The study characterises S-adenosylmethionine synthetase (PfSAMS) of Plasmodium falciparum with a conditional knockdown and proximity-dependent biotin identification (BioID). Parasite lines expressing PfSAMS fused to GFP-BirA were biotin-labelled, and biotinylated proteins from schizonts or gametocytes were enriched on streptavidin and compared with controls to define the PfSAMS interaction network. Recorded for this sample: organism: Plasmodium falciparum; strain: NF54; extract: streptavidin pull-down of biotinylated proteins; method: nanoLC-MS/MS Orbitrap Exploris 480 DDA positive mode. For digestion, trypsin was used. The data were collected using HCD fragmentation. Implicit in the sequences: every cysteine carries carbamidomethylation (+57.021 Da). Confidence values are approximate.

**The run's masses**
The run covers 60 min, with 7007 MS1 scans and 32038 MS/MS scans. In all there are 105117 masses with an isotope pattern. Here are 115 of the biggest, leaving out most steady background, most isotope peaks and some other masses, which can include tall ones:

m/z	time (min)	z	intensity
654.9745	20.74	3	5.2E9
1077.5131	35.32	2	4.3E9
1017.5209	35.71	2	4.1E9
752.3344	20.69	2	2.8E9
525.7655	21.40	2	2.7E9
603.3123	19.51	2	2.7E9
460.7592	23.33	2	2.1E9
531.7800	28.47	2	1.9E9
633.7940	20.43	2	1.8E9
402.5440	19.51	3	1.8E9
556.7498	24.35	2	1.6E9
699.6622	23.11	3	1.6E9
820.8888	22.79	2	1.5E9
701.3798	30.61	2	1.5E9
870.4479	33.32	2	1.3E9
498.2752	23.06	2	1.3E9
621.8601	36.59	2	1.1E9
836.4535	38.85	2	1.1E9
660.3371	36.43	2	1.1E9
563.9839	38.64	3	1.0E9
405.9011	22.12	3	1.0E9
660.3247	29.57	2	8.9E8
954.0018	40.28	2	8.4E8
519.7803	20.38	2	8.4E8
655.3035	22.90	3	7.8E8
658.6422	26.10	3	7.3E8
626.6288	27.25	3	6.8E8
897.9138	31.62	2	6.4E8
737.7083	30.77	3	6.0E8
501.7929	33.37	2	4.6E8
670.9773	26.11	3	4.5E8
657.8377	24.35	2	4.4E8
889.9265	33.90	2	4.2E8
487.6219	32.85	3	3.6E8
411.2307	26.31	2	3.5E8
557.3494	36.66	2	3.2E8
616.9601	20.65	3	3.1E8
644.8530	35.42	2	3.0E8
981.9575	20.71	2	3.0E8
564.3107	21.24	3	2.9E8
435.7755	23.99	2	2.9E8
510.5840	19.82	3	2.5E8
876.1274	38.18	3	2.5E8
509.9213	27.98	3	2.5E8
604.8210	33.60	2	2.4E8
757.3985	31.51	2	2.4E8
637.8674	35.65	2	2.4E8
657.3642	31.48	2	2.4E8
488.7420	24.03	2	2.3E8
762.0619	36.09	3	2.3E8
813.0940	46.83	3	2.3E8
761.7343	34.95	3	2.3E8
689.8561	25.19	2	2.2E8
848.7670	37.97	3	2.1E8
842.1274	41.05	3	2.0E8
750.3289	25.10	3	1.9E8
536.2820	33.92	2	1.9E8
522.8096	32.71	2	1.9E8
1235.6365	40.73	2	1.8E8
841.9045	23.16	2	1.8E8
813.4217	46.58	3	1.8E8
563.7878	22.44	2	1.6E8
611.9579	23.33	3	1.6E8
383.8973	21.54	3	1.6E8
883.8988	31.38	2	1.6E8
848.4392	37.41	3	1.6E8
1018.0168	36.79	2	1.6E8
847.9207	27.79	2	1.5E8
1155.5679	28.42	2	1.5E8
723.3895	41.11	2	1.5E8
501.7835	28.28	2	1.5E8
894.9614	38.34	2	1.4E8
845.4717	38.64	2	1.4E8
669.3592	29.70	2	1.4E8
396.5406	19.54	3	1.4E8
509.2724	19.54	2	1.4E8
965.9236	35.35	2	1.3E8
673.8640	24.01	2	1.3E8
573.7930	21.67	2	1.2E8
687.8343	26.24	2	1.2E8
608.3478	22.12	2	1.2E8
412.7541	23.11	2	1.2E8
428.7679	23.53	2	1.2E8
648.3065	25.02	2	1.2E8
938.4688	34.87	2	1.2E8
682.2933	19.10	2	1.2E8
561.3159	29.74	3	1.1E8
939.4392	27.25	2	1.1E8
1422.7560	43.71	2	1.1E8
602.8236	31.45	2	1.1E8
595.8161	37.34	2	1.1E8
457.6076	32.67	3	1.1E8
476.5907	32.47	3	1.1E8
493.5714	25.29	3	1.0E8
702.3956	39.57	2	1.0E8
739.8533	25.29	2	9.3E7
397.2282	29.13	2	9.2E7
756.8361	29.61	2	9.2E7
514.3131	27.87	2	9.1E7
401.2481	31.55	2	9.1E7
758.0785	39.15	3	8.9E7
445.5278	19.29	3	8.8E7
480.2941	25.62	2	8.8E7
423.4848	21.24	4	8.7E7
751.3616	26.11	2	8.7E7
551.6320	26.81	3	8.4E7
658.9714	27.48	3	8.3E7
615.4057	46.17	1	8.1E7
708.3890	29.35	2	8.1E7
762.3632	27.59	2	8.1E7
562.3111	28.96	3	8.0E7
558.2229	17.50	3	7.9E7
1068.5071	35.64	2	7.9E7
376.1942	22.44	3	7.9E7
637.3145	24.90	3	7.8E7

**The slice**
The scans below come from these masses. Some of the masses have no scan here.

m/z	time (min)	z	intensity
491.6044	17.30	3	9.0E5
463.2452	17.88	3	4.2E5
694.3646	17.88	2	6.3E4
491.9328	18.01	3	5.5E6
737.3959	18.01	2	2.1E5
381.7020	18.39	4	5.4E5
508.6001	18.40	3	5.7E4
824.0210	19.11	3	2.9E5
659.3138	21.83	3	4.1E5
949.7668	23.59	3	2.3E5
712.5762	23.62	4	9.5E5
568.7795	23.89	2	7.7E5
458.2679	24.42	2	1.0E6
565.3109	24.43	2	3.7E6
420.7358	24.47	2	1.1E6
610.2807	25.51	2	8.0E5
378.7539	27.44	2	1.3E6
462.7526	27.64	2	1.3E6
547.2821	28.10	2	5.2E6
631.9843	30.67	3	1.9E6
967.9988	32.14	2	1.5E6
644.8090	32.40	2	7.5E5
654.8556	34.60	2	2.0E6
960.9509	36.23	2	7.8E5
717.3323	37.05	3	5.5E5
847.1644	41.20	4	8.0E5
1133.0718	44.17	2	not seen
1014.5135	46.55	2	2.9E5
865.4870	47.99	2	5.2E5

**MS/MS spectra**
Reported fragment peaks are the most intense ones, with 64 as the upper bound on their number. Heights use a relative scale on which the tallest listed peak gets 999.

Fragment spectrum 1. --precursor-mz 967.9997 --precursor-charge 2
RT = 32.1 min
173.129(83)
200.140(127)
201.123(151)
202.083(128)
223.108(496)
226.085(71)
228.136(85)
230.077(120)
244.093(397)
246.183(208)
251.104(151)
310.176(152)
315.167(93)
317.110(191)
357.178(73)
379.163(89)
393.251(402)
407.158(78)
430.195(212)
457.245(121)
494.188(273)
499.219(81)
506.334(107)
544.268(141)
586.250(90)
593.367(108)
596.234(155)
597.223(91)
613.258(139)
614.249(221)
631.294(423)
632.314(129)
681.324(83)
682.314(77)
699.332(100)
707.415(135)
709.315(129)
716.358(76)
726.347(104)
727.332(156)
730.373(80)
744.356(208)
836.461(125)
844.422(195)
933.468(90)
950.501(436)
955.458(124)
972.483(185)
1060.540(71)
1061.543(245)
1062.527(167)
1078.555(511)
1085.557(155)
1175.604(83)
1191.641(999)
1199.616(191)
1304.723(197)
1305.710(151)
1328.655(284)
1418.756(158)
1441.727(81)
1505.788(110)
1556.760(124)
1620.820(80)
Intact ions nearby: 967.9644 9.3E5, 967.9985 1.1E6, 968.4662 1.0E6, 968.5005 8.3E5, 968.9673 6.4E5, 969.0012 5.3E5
Putative IDs:
* LSNDSNILQNENSIFVK 0.99
Peak assignments:
173.13 a2
200.14 int NI-CO
201.12 b2
202.08 int SN
226.09 int NE-H2O
228.14 int NI
230.08 int ND
244.09 int NE
246.18 y2
315.17 b3
317.11 int SND
393.25 y3
430.20 b4
499.22 b5-H2O
506.33 y4
593.37 y5
613.26 b6-H2O
614.25 b6-NH3
707.42 y6
716.36 a7
726.35 b7-H2O
727.33 b7-NH3
744.36 b7
836.46 y7
933.47 y8-NH3
950.50 y8
1060.54 y9-H2O
1061.54 y9-NH3
1078.56 y9
1191.64 y10
1304.72 y11
1418.76 y12
1505.79 y13
1620.82 y14
Probable co-eluting peptide: SYQDIENLQNVSSFYK (2+, m/z 967.97): b2 251.10, y2 310.18, b3 379.16, y3 457.25, b4 494.19, y7 844.42, y8 972.48, y10 1199.62, y11 1328.66, y12 1441.73, y13 1556.76

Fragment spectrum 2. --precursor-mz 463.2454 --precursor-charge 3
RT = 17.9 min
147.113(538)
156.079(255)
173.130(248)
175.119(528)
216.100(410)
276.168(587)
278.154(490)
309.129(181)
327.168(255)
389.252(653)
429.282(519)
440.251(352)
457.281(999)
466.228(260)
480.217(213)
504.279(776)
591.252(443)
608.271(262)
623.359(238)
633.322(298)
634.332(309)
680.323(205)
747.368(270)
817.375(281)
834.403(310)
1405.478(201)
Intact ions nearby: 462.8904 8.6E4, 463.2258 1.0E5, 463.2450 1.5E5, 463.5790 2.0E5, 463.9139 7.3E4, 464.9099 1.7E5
Putative IDs:
* KTNIPSNEDLTR 0.99
Peak assignments:
175.12 y1
216.10 int TN
276.17 y2
327.17 b3-NH3
389.25 y3
429.28 a4
440.25 b4-NH3
457.28 b4
466.23 y8^2
504.28 y4
623.36 b6-H2O
633.32 y5
747.37 y6
817.38 y7-NH3
834.40 y7

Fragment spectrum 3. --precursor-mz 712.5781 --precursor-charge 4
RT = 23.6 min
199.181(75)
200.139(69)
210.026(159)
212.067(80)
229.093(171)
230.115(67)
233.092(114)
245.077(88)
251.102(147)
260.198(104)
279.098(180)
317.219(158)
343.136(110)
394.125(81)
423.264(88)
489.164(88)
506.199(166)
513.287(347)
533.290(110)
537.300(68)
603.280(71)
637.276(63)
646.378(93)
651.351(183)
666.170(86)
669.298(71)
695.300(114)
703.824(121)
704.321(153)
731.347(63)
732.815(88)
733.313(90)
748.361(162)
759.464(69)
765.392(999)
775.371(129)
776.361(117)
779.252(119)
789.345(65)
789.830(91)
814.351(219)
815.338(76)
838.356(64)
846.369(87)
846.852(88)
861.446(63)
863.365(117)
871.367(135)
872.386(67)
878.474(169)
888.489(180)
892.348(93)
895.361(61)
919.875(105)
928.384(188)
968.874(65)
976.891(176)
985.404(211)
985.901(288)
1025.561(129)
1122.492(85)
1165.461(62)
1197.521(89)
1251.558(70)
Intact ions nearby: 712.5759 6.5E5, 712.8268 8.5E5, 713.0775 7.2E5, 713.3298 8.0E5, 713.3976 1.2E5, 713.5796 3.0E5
Putative IDs:
* YDDEEDKKVENFDNNNINNNYLK 0.99
Peak assignments:
229.09 int NN
245.08 int DE
251.10 a2
260.20 y2
279.10 b2
343.14 int NNN
394.13 b3
423.26 y3
506.20 int NNNY
537.30 y4
651.35 y5
748.36 y6-NH3
765.39 y6
814.35 b13^2
861.45 y7-NH3
863.37 b21^3
871.37 b14^2
878.47 y7
919.88 b15-NH3^2
928.38 b15^2
976.89 b16-NH3^2
985.40 b16^2
985.90 b16^2 iso1
1122.49 b9
1251.56 b10

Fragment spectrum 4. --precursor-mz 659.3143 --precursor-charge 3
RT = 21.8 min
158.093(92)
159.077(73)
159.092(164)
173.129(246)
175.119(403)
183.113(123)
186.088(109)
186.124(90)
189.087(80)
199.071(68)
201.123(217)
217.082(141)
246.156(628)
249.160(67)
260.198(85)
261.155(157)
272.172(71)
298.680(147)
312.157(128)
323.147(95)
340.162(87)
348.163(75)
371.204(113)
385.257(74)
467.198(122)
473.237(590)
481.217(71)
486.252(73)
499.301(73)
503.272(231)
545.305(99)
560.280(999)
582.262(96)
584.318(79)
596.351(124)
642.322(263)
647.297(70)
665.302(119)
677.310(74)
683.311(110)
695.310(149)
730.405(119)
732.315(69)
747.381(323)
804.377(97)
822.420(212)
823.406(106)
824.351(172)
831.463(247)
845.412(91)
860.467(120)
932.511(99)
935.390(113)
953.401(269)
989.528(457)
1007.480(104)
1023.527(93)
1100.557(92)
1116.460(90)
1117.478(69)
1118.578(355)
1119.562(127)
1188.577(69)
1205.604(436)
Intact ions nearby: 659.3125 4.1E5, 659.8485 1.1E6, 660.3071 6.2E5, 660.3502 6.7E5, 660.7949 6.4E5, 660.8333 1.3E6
Putative IDs:
* HTNNLDEEYIYNVHSK 0.99
Peak assignments:
348.16 b6^2
371.20 y3
467.20 b4
584.32 y5
677.31 b6-H2O
695.31 b6
747.38 y6
824.35 b7
860.47 y7
935.39 b8-H2O
953.40 b8
1023.53 y8
1116.46 b9

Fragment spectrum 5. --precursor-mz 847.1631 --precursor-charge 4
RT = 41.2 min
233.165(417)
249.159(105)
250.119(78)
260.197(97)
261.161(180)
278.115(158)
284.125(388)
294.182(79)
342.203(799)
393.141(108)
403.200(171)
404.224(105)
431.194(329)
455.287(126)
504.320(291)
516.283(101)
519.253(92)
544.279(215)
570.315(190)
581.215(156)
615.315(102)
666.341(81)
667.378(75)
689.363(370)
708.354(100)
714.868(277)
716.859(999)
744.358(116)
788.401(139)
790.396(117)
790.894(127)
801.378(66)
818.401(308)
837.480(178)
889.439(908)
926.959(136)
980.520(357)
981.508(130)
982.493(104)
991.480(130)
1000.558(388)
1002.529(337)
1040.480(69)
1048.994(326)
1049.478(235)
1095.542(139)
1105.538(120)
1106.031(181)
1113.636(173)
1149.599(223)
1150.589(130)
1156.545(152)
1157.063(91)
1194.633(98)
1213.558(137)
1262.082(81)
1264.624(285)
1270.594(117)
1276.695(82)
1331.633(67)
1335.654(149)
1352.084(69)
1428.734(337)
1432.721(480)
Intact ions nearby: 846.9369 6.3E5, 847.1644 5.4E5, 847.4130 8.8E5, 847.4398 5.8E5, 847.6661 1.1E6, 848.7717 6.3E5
Putative IDs:
* DIILDIYNDTLDENYFPHVDPTHQQEIK 0.99
Peak assignments:
260.20 y2
342.20 b3
393.14 int YND
455.29 b4
570.32 b5
666.34 y11^2
714.87 y12^2
788.40 y13^2
926.96 y15^2
980.52 y8
991.48 y16^2
1040.48 y17-NH3^2
1048.99 y17^2
1095.54 y9
1105.54 y18^2
1106.03 y18^2 iso1
1194.63 y10
1213.56 y20^2
1262.08 y21-NH3^2
1270.59 y21^2
1428.73 y12
Probable co-eluting peptide: IFPADFIAEGLDQTR (2+, m/z 846.93): b2 261.16, y3 404.22, y4 519.25, b5 544.28, y6 689.36, y7 818.40, y8 889.44, y9 1002.53, y10 1149.60, y11 1264.62, y12 1335.65, y13 1432.72

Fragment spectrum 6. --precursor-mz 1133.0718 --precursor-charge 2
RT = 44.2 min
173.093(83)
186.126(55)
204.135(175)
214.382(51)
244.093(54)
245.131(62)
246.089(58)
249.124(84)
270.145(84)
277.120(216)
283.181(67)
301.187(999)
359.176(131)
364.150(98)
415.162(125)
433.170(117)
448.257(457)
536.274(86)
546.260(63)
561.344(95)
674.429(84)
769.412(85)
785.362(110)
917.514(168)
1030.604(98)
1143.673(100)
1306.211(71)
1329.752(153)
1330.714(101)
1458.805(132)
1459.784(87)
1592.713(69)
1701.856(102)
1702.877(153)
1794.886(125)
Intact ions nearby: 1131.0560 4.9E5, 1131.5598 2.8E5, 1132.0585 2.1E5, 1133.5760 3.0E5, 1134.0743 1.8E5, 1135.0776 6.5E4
Putative IDs:
* FESSINEEGELIQDIIFPGK 0.99
Peak assignments:
186.13 y2-H2O
204.14 y2
244.09 int NE
245.13 int FP
249.12 a2
277.12 b2
283.18 y3-H2O
301.19 y3
364.15 b3
433.17 b4-H2O
448.26 y4
546.26 b5-H2O
561.34 y5
674.43 y6
917.51 y8
1030.60 y9
1143.67 y10
1329.75 y12
1458.81 y13
1701.86 y15

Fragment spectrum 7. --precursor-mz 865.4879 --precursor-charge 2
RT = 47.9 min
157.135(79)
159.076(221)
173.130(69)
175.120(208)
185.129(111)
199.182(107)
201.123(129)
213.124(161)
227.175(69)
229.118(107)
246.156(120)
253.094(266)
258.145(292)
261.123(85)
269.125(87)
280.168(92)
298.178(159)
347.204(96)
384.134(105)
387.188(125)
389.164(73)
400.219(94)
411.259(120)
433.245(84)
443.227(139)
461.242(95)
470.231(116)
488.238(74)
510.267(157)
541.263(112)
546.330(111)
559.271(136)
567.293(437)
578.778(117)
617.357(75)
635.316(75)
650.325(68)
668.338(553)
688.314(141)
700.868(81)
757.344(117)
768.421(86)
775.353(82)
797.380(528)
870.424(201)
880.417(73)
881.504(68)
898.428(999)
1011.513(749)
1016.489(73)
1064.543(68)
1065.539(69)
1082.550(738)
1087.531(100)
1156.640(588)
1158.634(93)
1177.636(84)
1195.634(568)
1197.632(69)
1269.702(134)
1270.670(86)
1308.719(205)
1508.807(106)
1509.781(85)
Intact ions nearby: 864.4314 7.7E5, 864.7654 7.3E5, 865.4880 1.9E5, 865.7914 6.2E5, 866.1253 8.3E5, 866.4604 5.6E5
Putative IDs:
* YPSIIPSELIDLIEK 0.55
Peak assignments:
258.15 y2-H2O
261.12 b2
433.25 a4
443.23 b4-H2O
461.24 b4
617.36 y5
1156.64 y10
Probable co-eluting peptide: SAVETAESIQASLIIALTETGYTAR (3+, m/z 865.79): b2 159.08, y1 175.12, y2 246.16, y3 347.20, b4 387.19, b5 488.24, y4 510.27, b6 559.27, y5 567.29, y6 668.34, b7 688.31, y7 797.38, y8 898.43, y9 1011.51, b10 1016.49, y10 1082.55, b11 1087.53, y11 1195.63, y12 1308.72

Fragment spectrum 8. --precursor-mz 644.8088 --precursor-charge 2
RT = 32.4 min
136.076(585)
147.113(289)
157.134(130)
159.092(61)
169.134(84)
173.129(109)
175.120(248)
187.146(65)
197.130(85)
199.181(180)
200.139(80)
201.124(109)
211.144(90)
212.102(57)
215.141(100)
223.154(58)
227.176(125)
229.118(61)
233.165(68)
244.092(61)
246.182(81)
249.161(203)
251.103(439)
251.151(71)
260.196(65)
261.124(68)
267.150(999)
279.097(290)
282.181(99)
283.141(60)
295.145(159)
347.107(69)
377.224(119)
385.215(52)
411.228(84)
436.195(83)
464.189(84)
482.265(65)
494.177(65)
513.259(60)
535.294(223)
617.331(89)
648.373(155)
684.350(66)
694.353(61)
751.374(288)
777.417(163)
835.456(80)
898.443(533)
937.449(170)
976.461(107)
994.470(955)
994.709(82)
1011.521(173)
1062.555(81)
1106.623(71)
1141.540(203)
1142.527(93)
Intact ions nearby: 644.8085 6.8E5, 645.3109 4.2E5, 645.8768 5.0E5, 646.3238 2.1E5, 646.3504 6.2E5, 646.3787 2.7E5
Putative IDs:
* FFGCELGTMVK 0.99
Peak assignments:
147.11 y1
246.18 y2
267.15 a2
295.15 b2
377.22 y3
535.29 y5
648.37 y6
777.42 y7
937.45 y8
976.46 y9-H2O
994.47 y9
1141.54 y10

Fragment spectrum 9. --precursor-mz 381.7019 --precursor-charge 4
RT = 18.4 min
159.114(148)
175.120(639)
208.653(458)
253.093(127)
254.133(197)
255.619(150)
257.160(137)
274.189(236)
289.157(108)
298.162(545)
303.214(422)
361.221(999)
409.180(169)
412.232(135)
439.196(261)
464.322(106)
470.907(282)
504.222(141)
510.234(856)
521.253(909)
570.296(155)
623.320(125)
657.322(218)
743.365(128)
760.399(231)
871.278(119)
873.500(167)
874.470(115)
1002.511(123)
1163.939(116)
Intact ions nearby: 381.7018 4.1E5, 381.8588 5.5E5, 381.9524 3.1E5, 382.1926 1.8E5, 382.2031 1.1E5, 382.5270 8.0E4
Putative IDs:
* LPSSHELNDDIKR 0.99
Peak assignments:
175.12 y1
208.65 y3^2
254.13 y6^3
257.16 y4-H2O^2
303.21 y2
470.91 y12^3
570.30 y9^2
657.32 y11^2
743.37 y6-NH3
760.40 y6
1002.51 y8
Probable co-eluting peptide: SVHDALCSVR (3+, m/z 381.86): y2 274.19, y3 361.22, b4 439.20, b5 510.23, y4 521.25, b6 623.32

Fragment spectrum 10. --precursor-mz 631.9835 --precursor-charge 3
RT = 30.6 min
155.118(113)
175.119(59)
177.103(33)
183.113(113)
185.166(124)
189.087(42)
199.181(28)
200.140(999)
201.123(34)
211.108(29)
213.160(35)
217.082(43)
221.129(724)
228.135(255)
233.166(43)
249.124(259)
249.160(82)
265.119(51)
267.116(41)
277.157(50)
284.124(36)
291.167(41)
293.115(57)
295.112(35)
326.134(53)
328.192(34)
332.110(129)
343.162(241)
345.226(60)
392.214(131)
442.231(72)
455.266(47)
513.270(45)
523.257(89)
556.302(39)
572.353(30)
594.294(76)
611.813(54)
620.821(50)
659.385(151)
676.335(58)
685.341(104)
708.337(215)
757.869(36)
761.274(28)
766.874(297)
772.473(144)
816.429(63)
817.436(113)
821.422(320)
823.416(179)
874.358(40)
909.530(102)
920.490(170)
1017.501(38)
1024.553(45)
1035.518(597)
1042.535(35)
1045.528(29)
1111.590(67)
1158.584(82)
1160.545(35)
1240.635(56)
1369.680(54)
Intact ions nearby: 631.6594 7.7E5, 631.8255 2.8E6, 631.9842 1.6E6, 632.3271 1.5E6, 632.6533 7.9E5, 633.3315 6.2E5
Putative IDs:
* TFIYEESDHLSNIGLR 0.99
Peak assignments:
175.12 y1
221.13 a2
249.12 b2
332.11 int ESD
345.23 y3
455.27 y8^2
556.30 y10^2
572.35 y5
611.81 y11-H2O^2
620.82 y11^2
659.39 y6
676.34 y12-H2O^2
685.34 y12^2
757.87 y13-H2O^2
766.87 y13^2
772.47 y7
823.42 y14^2
909.53 y8
1024.55 y9
1111.59 y10
1240.64 y11
1369.68 y12
Probable co-eluting peptide: NIDVLNAMTGSK (2+, m/z 631.82): b2 228.14, y3 291.17, b3 343.16, y4 392.21, b4 442.23, y5 523.26, y6 594.29, y7 708.34, y8 821.42, y9 920.49, y10 1035.52

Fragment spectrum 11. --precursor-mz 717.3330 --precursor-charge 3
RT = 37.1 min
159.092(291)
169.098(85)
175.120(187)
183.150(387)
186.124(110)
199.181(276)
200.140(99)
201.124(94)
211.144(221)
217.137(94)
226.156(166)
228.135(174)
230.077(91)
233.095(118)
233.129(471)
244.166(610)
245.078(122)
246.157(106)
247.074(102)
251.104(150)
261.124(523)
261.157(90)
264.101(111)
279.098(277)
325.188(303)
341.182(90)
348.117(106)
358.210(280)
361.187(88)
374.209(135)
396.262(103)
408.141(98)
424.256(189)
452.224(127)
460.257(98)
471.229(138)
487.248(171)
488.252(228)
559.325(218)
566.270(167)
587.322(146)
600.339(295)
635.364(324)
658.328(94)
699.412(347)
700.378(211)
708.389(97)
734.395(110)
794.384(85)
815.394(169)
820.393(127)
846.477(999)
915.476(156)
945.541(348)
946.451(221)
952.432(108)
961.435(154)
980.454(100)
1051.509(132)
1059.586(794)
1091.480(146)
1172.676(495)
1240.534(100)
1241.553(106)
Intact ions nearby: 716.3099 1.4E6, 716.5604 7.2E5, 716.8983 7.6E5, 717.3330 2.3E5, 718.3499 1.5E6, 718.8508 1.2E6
Putative IDs:
* NDDKFLENDIMDYINYK 0.90
Peak assignments:
230.08 b2
700.38 y5
815.39 y6
946.45 y7
1091.48 b9

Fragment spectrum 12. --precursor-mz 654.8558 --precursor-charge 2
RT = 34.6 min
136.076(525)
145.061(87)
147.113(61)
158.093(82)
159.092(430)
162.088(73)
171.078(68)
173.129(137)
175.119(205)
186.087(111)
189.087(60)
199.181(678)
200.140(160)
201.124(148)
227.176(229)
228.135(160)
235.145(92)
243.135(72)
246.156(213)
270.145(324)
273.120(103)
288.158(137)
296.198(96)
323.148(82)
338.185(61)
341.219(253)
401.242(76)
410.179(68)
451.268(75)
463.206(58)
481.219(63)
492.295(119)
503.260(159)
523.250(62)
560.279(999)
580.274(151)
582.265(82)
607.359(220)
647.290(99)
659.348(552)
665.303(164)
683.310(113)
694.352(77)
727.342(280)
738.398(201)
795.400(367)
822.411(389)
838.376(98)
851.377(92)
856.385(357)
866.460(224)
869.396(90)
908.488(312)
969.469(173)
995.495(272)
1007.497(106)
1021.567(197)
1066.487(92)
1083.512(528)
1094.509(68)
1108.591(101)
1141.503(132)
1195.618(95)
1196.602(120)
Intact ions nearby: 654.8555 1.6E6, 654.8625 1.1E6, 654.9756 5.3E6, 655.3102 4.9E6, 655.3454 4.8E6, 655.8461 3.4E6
Putative IDs:
* LSLEQMGVLYR 0.99
Peak assignments:
136.08 imm. Y
158.09 y1-NH3
173.13 a2
175.12 y1
201.12 b2
296.20 b3-H2O
338.19 y2
451.27 y3
607.36 y5
738.40 y6
866.46 y7
995.50 y8
1108.59 y9
1195.62 y10
Probable co-eluting peptide: NAHSATTWSGQYVGGAEAR (3+, m/z 654.98): b2 186.09, y2 246.16, b3 323.15, b4 410.18, b5 481.22, y5 503.26, y6 560.28, b6 582.27, y7 659.35, b7 683.31, y8 822.41, b8 869.40, y10 1007.50, b11 1141.50

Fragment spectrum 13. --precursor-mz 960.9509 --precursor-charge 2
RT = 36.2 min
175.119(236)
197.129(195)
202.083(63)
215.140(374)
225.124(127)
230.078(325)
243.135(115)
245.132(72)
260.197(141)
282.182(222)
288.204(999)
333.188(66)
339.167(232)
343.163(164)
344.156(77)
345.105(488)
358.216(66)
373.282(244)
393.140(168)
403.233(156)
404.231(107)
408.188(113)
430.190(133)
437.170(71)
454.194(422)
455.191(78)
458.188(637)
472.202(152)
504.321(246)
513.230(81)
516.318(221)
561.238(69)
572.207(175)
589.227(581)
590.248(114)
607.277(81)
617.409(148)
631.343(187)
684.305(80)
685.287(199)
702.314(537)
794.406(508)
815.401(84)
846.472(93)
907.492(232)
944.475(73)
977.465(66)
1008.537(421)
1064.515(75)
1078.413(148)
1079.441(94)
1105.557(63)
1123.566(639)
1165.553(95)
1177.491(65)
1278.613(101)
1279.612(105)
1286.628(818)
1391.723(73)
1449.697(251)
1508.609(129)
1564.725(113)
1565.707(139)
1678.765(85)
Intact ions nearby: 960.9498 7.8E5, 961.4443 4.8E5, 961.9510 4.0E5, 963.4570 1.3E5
Putative IDs:
* ELNDYYDTIYDIDIR 0.99
Peak assignments:
175.12 y1
202.08 int ND-CO
215.14 a2
225.12 b2-H2O
230.08 int ND
243.14 b2
288.20 y2
339.17 b3-H2O
343.16 int LND
393.14 int NDY
403.23 y3
454.19 b4-H2O
472.20 b4
516.32 y4
631.34 y5
794.41 y6
907.49 y7
1008.54 y8
1105.56 y9-H2O
1123.57 y9
1286.63 y10
1449.70 y11
1564.73 y12
1678.77 y13

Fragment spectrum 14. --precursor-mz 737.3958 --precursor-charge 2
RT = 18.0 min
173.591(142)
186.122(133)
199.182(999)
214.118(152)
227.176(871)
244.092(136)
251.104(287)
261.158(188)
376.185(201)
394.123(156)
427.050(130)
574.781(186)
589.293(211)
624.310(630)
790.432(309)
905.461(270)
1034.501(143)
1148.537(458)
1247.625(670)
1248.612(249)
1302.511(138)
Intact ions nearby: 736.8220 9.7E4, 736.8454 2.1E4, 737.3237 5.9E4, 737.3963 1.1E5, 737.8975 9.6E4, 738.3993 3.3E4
Putative IDs:
* IIVNEN(+0.98)GKEETVK 0.90
Peak assignments:
186.12 int GK
199.18 a2
214.12 int VN
227.18 b2
244.09 int NE
574.78 y10^2
624.31 y11^2
790.43 y7
905.46 y8
1034.50 y9
1148.54 y10
1247.63 y11

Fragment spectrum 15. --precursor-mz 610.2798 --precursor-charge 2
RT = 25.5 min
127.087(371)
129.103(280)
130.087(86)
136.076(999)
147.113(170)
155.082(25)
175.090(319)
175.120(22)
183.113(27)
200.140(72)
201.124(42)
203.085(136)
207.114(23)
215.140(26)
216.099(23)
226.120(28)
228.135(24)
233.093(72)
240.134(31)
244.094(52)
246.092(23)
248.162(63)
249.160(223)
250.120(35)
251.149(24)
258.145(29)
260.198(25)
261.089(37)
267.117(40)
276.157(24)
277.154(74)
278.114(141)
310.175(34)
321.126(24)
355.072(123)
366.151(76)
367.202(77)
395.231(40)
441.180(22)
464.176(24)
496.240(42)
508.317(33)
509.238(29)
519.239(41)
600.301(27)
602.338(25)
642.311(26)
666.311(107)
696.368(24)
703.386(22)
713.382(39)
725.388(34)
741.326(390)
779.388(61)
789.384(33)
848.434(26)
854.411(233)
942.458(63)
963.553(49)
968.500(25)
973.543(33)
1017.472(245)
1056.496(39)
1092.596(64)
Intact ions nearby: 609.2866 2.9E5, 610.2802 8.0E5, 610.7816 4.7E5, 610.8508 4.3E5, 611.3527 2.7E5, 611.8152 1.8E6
Putative IDs:
* AMYIMNEGYK 0.99
Peak assignments:
129.10 y1-H2O
130.09 y1-NH3
136.08 imm. Y
147.11 y1
175.09 a2
203.09 b2
216.10 int NE-CO
244.09 int NE
246.09 int MN
249.16 int YI-CO
277.15 int YI
310.18 y2
366.15 b3
367.20 y3
464.18 int NEGY
496.24 y4
509.24 y8^2
741.33 y6
854.41 y7
1017.47 y8
Probable co-eluting peptide: KEENVILFTK (2+, m/z 610.85): y2 248.16, b2 258.15, y3 395.23, y4 508.32, b5 600.30, b6 713.38, y8 963.55, b8 973.54, y9 1092.60

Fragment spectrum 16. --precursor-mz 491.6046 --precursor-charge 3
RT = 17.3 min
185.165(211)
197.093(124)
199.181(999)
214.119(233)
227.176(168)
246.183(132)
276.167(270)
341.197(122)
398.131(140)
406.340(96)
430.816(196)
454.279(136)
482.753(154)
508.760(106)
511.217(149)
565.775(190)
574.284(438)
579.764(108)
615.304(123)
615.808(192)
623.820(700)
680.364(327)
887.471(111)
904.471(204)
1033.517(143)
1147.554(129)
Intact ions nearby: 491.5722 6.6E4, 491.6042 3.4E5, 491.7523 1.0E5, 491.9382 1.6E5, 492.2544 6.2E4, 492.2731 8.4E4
Compared with scan 14, the neutral mass is about 0.99 Da lighter. Shared peaks include scan 14's b2. Moved by the same mass, divided by the ion's charge: scan 14's y8 to 904.47, y9 to 1033.52, y10 to 1147.55, y10^2 to 574.28, y11^2 to 623.82.
Putative IDs:
* IIVNENGKEETVK 0.99
Peak assignments:
199.18 a2
214.12 int VN
227.18 b2
246.18 y2
565.78 y10-NH3^2
574.28 y10^2
615.30 y11-NH3^2
623.82 y11^2
680.36 y12^2
904.47 y8
1033.52 y9
1147.55 y10

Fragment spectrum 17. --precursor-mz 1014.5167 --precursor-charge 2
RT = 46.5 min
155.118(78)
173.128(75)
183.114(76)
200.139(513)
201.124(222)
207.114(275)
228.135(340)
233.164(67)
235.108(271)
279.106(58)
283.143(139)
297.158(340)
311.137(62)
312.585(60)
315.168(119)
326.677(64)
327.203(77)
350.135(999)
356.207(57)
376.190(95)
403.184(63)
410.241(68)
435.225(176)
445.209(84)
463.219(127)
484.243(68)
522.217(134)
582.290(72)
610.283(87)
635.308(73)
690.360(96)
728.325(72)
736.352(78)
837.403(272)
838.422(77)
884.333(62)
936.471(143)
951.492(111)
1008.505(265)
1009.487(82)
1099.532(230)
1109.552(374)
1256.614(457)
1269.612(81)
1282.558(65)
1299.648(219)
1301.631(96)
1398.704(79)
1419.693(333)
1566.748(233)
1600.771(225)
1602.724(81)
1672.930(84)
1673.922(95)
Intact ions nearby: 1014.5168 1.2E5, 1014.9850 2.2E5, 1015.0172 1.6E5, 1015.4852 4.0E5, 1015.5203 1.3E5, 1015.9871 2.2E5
Putative IDs:
* NISISDVSLYVTTIMEDK 0.99
Peak assignments:
200.14 a2
228.14 b2
297.16 b3-H2O
315.17 b3
403.18 int SISD
410.24 b4-H2O
522.22 y4
635.31 y5
736.35 y6
837.40 y7
936.47 y8
1099.53 y9
1299.65 y11
1398.70 y12
1600.77 y14

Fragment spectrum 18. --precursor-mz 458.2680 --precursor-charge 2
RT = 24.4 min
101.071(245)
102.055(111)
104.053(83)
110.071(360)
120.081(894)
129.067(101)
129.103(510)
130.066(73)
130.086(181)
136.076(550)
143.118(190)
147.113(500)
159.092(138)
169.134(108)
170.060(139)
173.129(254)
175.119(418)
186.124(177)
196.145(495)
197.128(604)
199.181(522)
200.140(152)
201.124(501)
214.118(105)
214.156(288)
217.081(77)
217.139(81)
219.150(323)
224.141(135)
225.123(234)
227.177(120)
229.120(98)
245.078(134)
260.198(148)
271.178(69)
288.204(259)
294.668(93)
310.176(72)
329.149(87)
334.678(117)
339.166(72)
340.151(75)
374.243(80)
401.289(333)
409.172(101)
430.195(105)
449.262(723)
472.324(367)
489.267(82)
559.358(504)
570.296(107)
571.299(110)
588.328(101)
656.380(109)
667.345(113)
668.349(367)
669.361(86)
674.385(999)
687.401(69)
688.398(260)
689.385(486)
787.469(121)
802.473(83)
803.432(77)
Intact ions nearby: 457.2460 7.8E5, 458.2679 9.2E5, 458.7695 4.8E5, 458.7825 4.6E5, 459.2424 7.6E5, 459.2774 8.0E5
Putative IDs:
* QLDSALIR 0.99
Peak assignments:
101.07 a1
175.12 y1
214.16 a2
224.14 b2-H2O
225.12 b2-NH3
271.18 y2-NH3
288.20 y2
339.17 b3-H2O
340.15 b3-NH3
401.29 y3
449.26 p-H2O^2
472.32 y4
559.36 y5
656.38 y6-H2O
674.39 y6
787.47 y7

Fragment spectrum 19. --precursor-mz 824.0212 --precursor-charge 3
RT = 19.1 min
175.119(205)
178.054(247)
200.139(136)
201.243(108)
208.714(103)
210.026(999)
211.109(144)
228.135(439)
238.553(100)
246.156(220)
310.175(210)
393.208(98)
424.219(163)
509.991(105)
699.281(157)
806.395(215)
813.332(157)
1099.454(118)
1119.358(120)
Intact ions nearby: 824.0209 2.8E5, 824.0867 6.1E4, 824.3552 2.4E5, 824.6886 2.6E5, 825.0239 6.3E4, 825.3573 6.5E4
Putative IDs:
* ININSNHFSNSSNNNNCDNYK 0.90
Peak assignments:
200.14 a2
211.11 b2-NH3
228.14 b2
310.18 y2
424.22 y3
699.28 y5
813.33 y6

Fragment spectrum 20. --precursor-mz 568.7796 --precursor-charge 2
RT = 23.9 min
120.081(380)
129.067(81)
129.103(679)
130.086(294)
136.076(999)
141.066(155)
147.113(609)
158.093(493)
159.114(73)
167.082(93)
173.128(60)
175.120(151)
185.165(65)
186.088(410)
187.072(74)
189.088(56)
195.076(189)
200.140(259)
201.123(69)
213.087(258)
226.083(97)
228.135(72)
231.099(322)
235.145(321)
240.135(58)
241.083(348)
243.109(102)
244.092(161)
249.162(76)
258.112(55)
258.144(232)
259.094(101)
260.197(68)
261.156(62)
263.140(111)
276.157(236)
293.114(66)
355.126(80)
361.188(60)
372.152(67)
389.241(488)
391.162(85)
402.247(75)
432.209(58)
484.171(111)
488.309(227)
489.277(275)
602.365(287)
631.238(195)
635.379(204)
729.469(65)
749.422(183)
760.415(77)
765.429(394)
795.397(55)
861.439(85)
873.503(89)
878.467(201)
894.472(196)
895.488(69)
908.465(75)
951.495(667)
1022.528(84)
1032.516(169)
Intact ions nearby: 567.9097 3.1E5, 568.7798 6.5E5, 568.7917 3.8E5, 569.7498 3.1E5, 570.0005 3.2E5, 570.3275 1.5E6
Putative IDs:
* EEENFVLEK 0.99
Peak assignments:
120.08 imm. F
129.10 y1-H2O
130.09 y1-NH3
147.11 y1
231.10 a2
241.08 b2-H2O
258.14 y2-H2O
259.09 b2
276.16 y2
361.19 int NFV
389.24 y3
391.16 int ENF
484.17 b4-H2O
488.31 y4
631.24 b5-H2O
635.38 y5
749.42 y6
861.44 y7-NH3
878.47 y7
Probable co-eluting peptide: NAGEYLSLNR (2+, m/z 568.79): y1 175.12, b2 186.09, b3 243.11, b4 372.15, y3 402.25, y4 489.28, y5 602.37, y6 765.43, y7 894.47, y8 951.50, y9 1022.53

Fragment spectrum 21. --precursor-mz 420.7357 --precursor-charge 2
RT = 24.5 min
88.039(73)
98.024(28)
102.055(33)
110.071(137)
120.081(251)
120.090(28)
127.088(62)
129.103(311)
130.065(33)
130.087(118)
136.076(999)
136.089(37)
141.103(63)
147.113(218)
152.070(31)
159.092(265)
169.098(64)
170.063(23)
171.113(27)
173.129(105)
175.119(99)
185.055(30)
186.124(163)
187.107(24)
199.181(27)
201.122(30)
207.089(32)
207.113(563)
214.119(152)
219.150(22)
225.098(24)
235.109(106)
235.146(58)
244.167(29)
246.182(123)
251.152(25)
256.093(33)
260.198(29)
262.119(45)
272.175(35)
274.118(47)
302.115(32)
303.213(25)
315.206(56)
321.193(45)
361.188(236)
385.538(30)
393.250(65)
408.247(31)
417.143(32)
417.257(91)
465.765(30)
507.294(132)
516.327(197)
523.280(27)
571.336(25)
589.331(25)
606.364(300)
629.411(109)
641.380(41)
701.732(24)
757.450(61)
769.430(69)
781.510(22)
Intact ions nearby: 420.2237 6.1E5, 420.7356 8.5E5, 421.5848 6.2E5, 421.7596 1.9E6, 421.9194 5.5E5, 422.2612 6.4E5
Putative IDs:
* AYVNFVK 0.99
Peak assignments:
120.08 imm. F
129.10 y1-H2O
130.09 y1-NH3
136.08 imm. Y
147.11 y1
186.12 int VN-CO
207.11 a2
214.12 int VN
235.11 b2
246.18 y2
262.12 int NF
361.19 int VNF
393.25 y3
507.29 y4
589.33 y5-NH3
606.36 y5
769.43 y6

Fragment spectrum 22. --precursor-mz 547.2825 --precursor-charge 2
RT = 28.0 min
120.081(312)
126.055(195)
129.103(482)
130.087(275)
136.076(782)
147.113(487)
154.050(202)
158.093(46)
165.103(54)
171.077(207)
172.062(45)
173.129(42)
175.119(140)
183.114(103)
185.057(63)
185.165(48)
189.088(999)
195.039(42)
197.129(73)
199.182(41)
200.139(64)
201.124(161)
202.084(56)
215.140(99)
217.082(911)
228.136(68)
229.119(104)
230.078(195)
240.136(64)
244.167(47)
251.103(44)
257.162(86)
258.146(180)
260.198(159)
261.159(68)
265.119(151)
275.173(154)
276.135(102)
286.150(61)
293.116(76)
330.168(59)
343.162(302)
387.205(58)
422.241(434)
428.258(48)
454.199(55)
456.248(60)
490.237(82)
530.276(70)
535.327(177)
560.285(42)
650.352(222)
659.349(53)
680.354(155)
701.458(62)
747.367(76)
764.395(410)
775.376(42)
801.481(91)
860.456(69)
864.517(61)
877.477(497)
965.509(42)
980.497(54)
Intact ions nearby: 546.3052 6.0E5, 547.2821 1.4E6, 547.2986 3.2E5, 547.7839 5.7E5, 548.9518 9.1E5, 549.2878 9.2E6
Putative IDs:
* SELNDIFQK 0.99
Peak assignments:
120.08 imm. F
129.10 y1-H2O
130.09 y1-NH3
147.11 y1
189.09 a2
200.14 int LN-CO
201.12 int DI-CO
202.08 int ND-CO
217.08 b2
228.14 int LN
229.12 int DI
230.08 int ND
257.16 y2-H2O
258.15 y2-NH3
261.16 int IF
275.17 y2
276.14 int FQ
330.17 b3
343.16 int LND
422.24 y3
456.25 int LNDI
535.33 y4
650.35 y5
747.37 y6-NH3
764.40 y6
860.46 y7-NH3
877.48 y7

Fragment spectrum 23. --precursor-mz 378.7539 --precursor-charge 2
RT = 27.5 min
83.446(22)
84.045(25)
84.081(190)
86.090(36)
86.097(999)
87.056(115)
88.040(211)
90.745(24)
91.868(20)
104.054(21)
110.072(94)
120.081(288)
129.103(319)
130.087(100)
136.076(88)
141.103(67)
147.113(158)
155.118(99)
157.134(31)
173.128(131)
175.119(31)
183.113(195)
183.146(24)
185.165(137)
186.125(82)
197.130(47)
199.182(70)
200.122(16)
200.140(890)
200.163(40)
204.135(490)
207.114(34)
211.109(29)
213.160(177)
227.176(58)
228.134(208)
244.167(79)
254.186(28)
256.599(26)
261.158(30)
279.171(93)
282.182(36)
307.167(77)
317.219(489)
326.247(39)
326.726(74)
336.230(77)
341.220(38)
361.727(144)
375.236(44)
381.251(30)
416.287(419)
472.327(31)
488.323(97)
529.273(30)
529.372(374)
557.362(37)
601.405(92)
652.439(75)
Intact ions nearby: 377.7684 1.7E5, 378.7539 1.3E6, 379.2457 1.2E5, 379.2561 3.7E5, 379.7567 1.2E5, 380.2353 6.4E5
Putative IDs:
* NLIVLGK 0.98
Peak assignments:
84.08 imm. K-NH3
86.10 imm. L/I
87.06 a1
129.10 y1-H2O
130.09 y1-NH3
147.11 y1
185.17 int IV-CO
186.13 y2-H2O
199.18 int LI-CO
200.14 a2
204.14 y2
211.11 b2-NH3
213.16 int IV
227.18 int LI
228.13 b2
317.22 y3
326.25 int LIV
341.22 b3
416.29 y4
529.37 y5

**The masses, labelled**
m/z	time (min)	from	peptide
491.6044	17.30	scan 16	IIVNENGKEETVK
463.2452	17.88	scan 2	KTNIPSNEDLTR
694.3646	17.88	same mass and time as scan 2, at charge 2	KTNIPSNEDLTR
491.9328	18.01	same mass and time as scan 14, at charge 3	IIVNEN(+0.98)GKEETVK
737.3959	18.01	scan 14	IIVNEN(+0.98)GKEETVK
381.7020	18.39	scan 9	LPSSHELNDDIKR
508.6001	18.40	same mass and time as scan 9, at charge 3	LPSSHELNDDIKR
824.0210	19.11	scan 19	ININSNHFSNSSNNNNCDNYK
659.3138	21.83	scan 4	HTNNLDEEYIYNVHSK
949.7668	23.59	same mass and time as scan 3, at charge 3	YDDEEDKKVENFDNNNINNNYLK
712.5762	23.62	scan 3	YDDEEDKKVENFDNNNINNNYLK
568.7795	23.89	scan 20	EEENFVLEK
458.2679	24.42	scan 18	QLDSALIR
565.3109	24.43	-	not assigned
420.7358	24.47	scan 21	AYVNFVK
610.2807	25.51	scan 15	AMYIMNEGYK
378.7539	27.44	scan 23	NLIVLGK
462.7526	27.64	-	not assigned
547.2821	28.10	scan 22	SELNDIFQK
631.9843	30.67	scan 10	TFIYEESDHLSNIGLR
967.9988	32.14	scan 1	LSNDSNILQNENSIFVK
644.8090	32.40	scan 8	FFGCELGTMVK
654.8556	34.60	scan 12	LSLEQMGVLYR
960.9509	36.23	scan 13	ELNDYYDTIYDIDIR
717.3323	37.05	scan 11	NDDKFLENDIMDYINYK
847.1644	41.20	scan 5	DIILDIYNDTLDENYFPHVDPTHQQEIK
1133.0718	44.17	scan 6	FESSINEEGELIQDIIFPGK
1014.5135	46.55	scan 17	NISISDVSLYVTTIMEDK
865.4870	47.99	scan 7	YPSIIPSELIDLIEK (uncertain)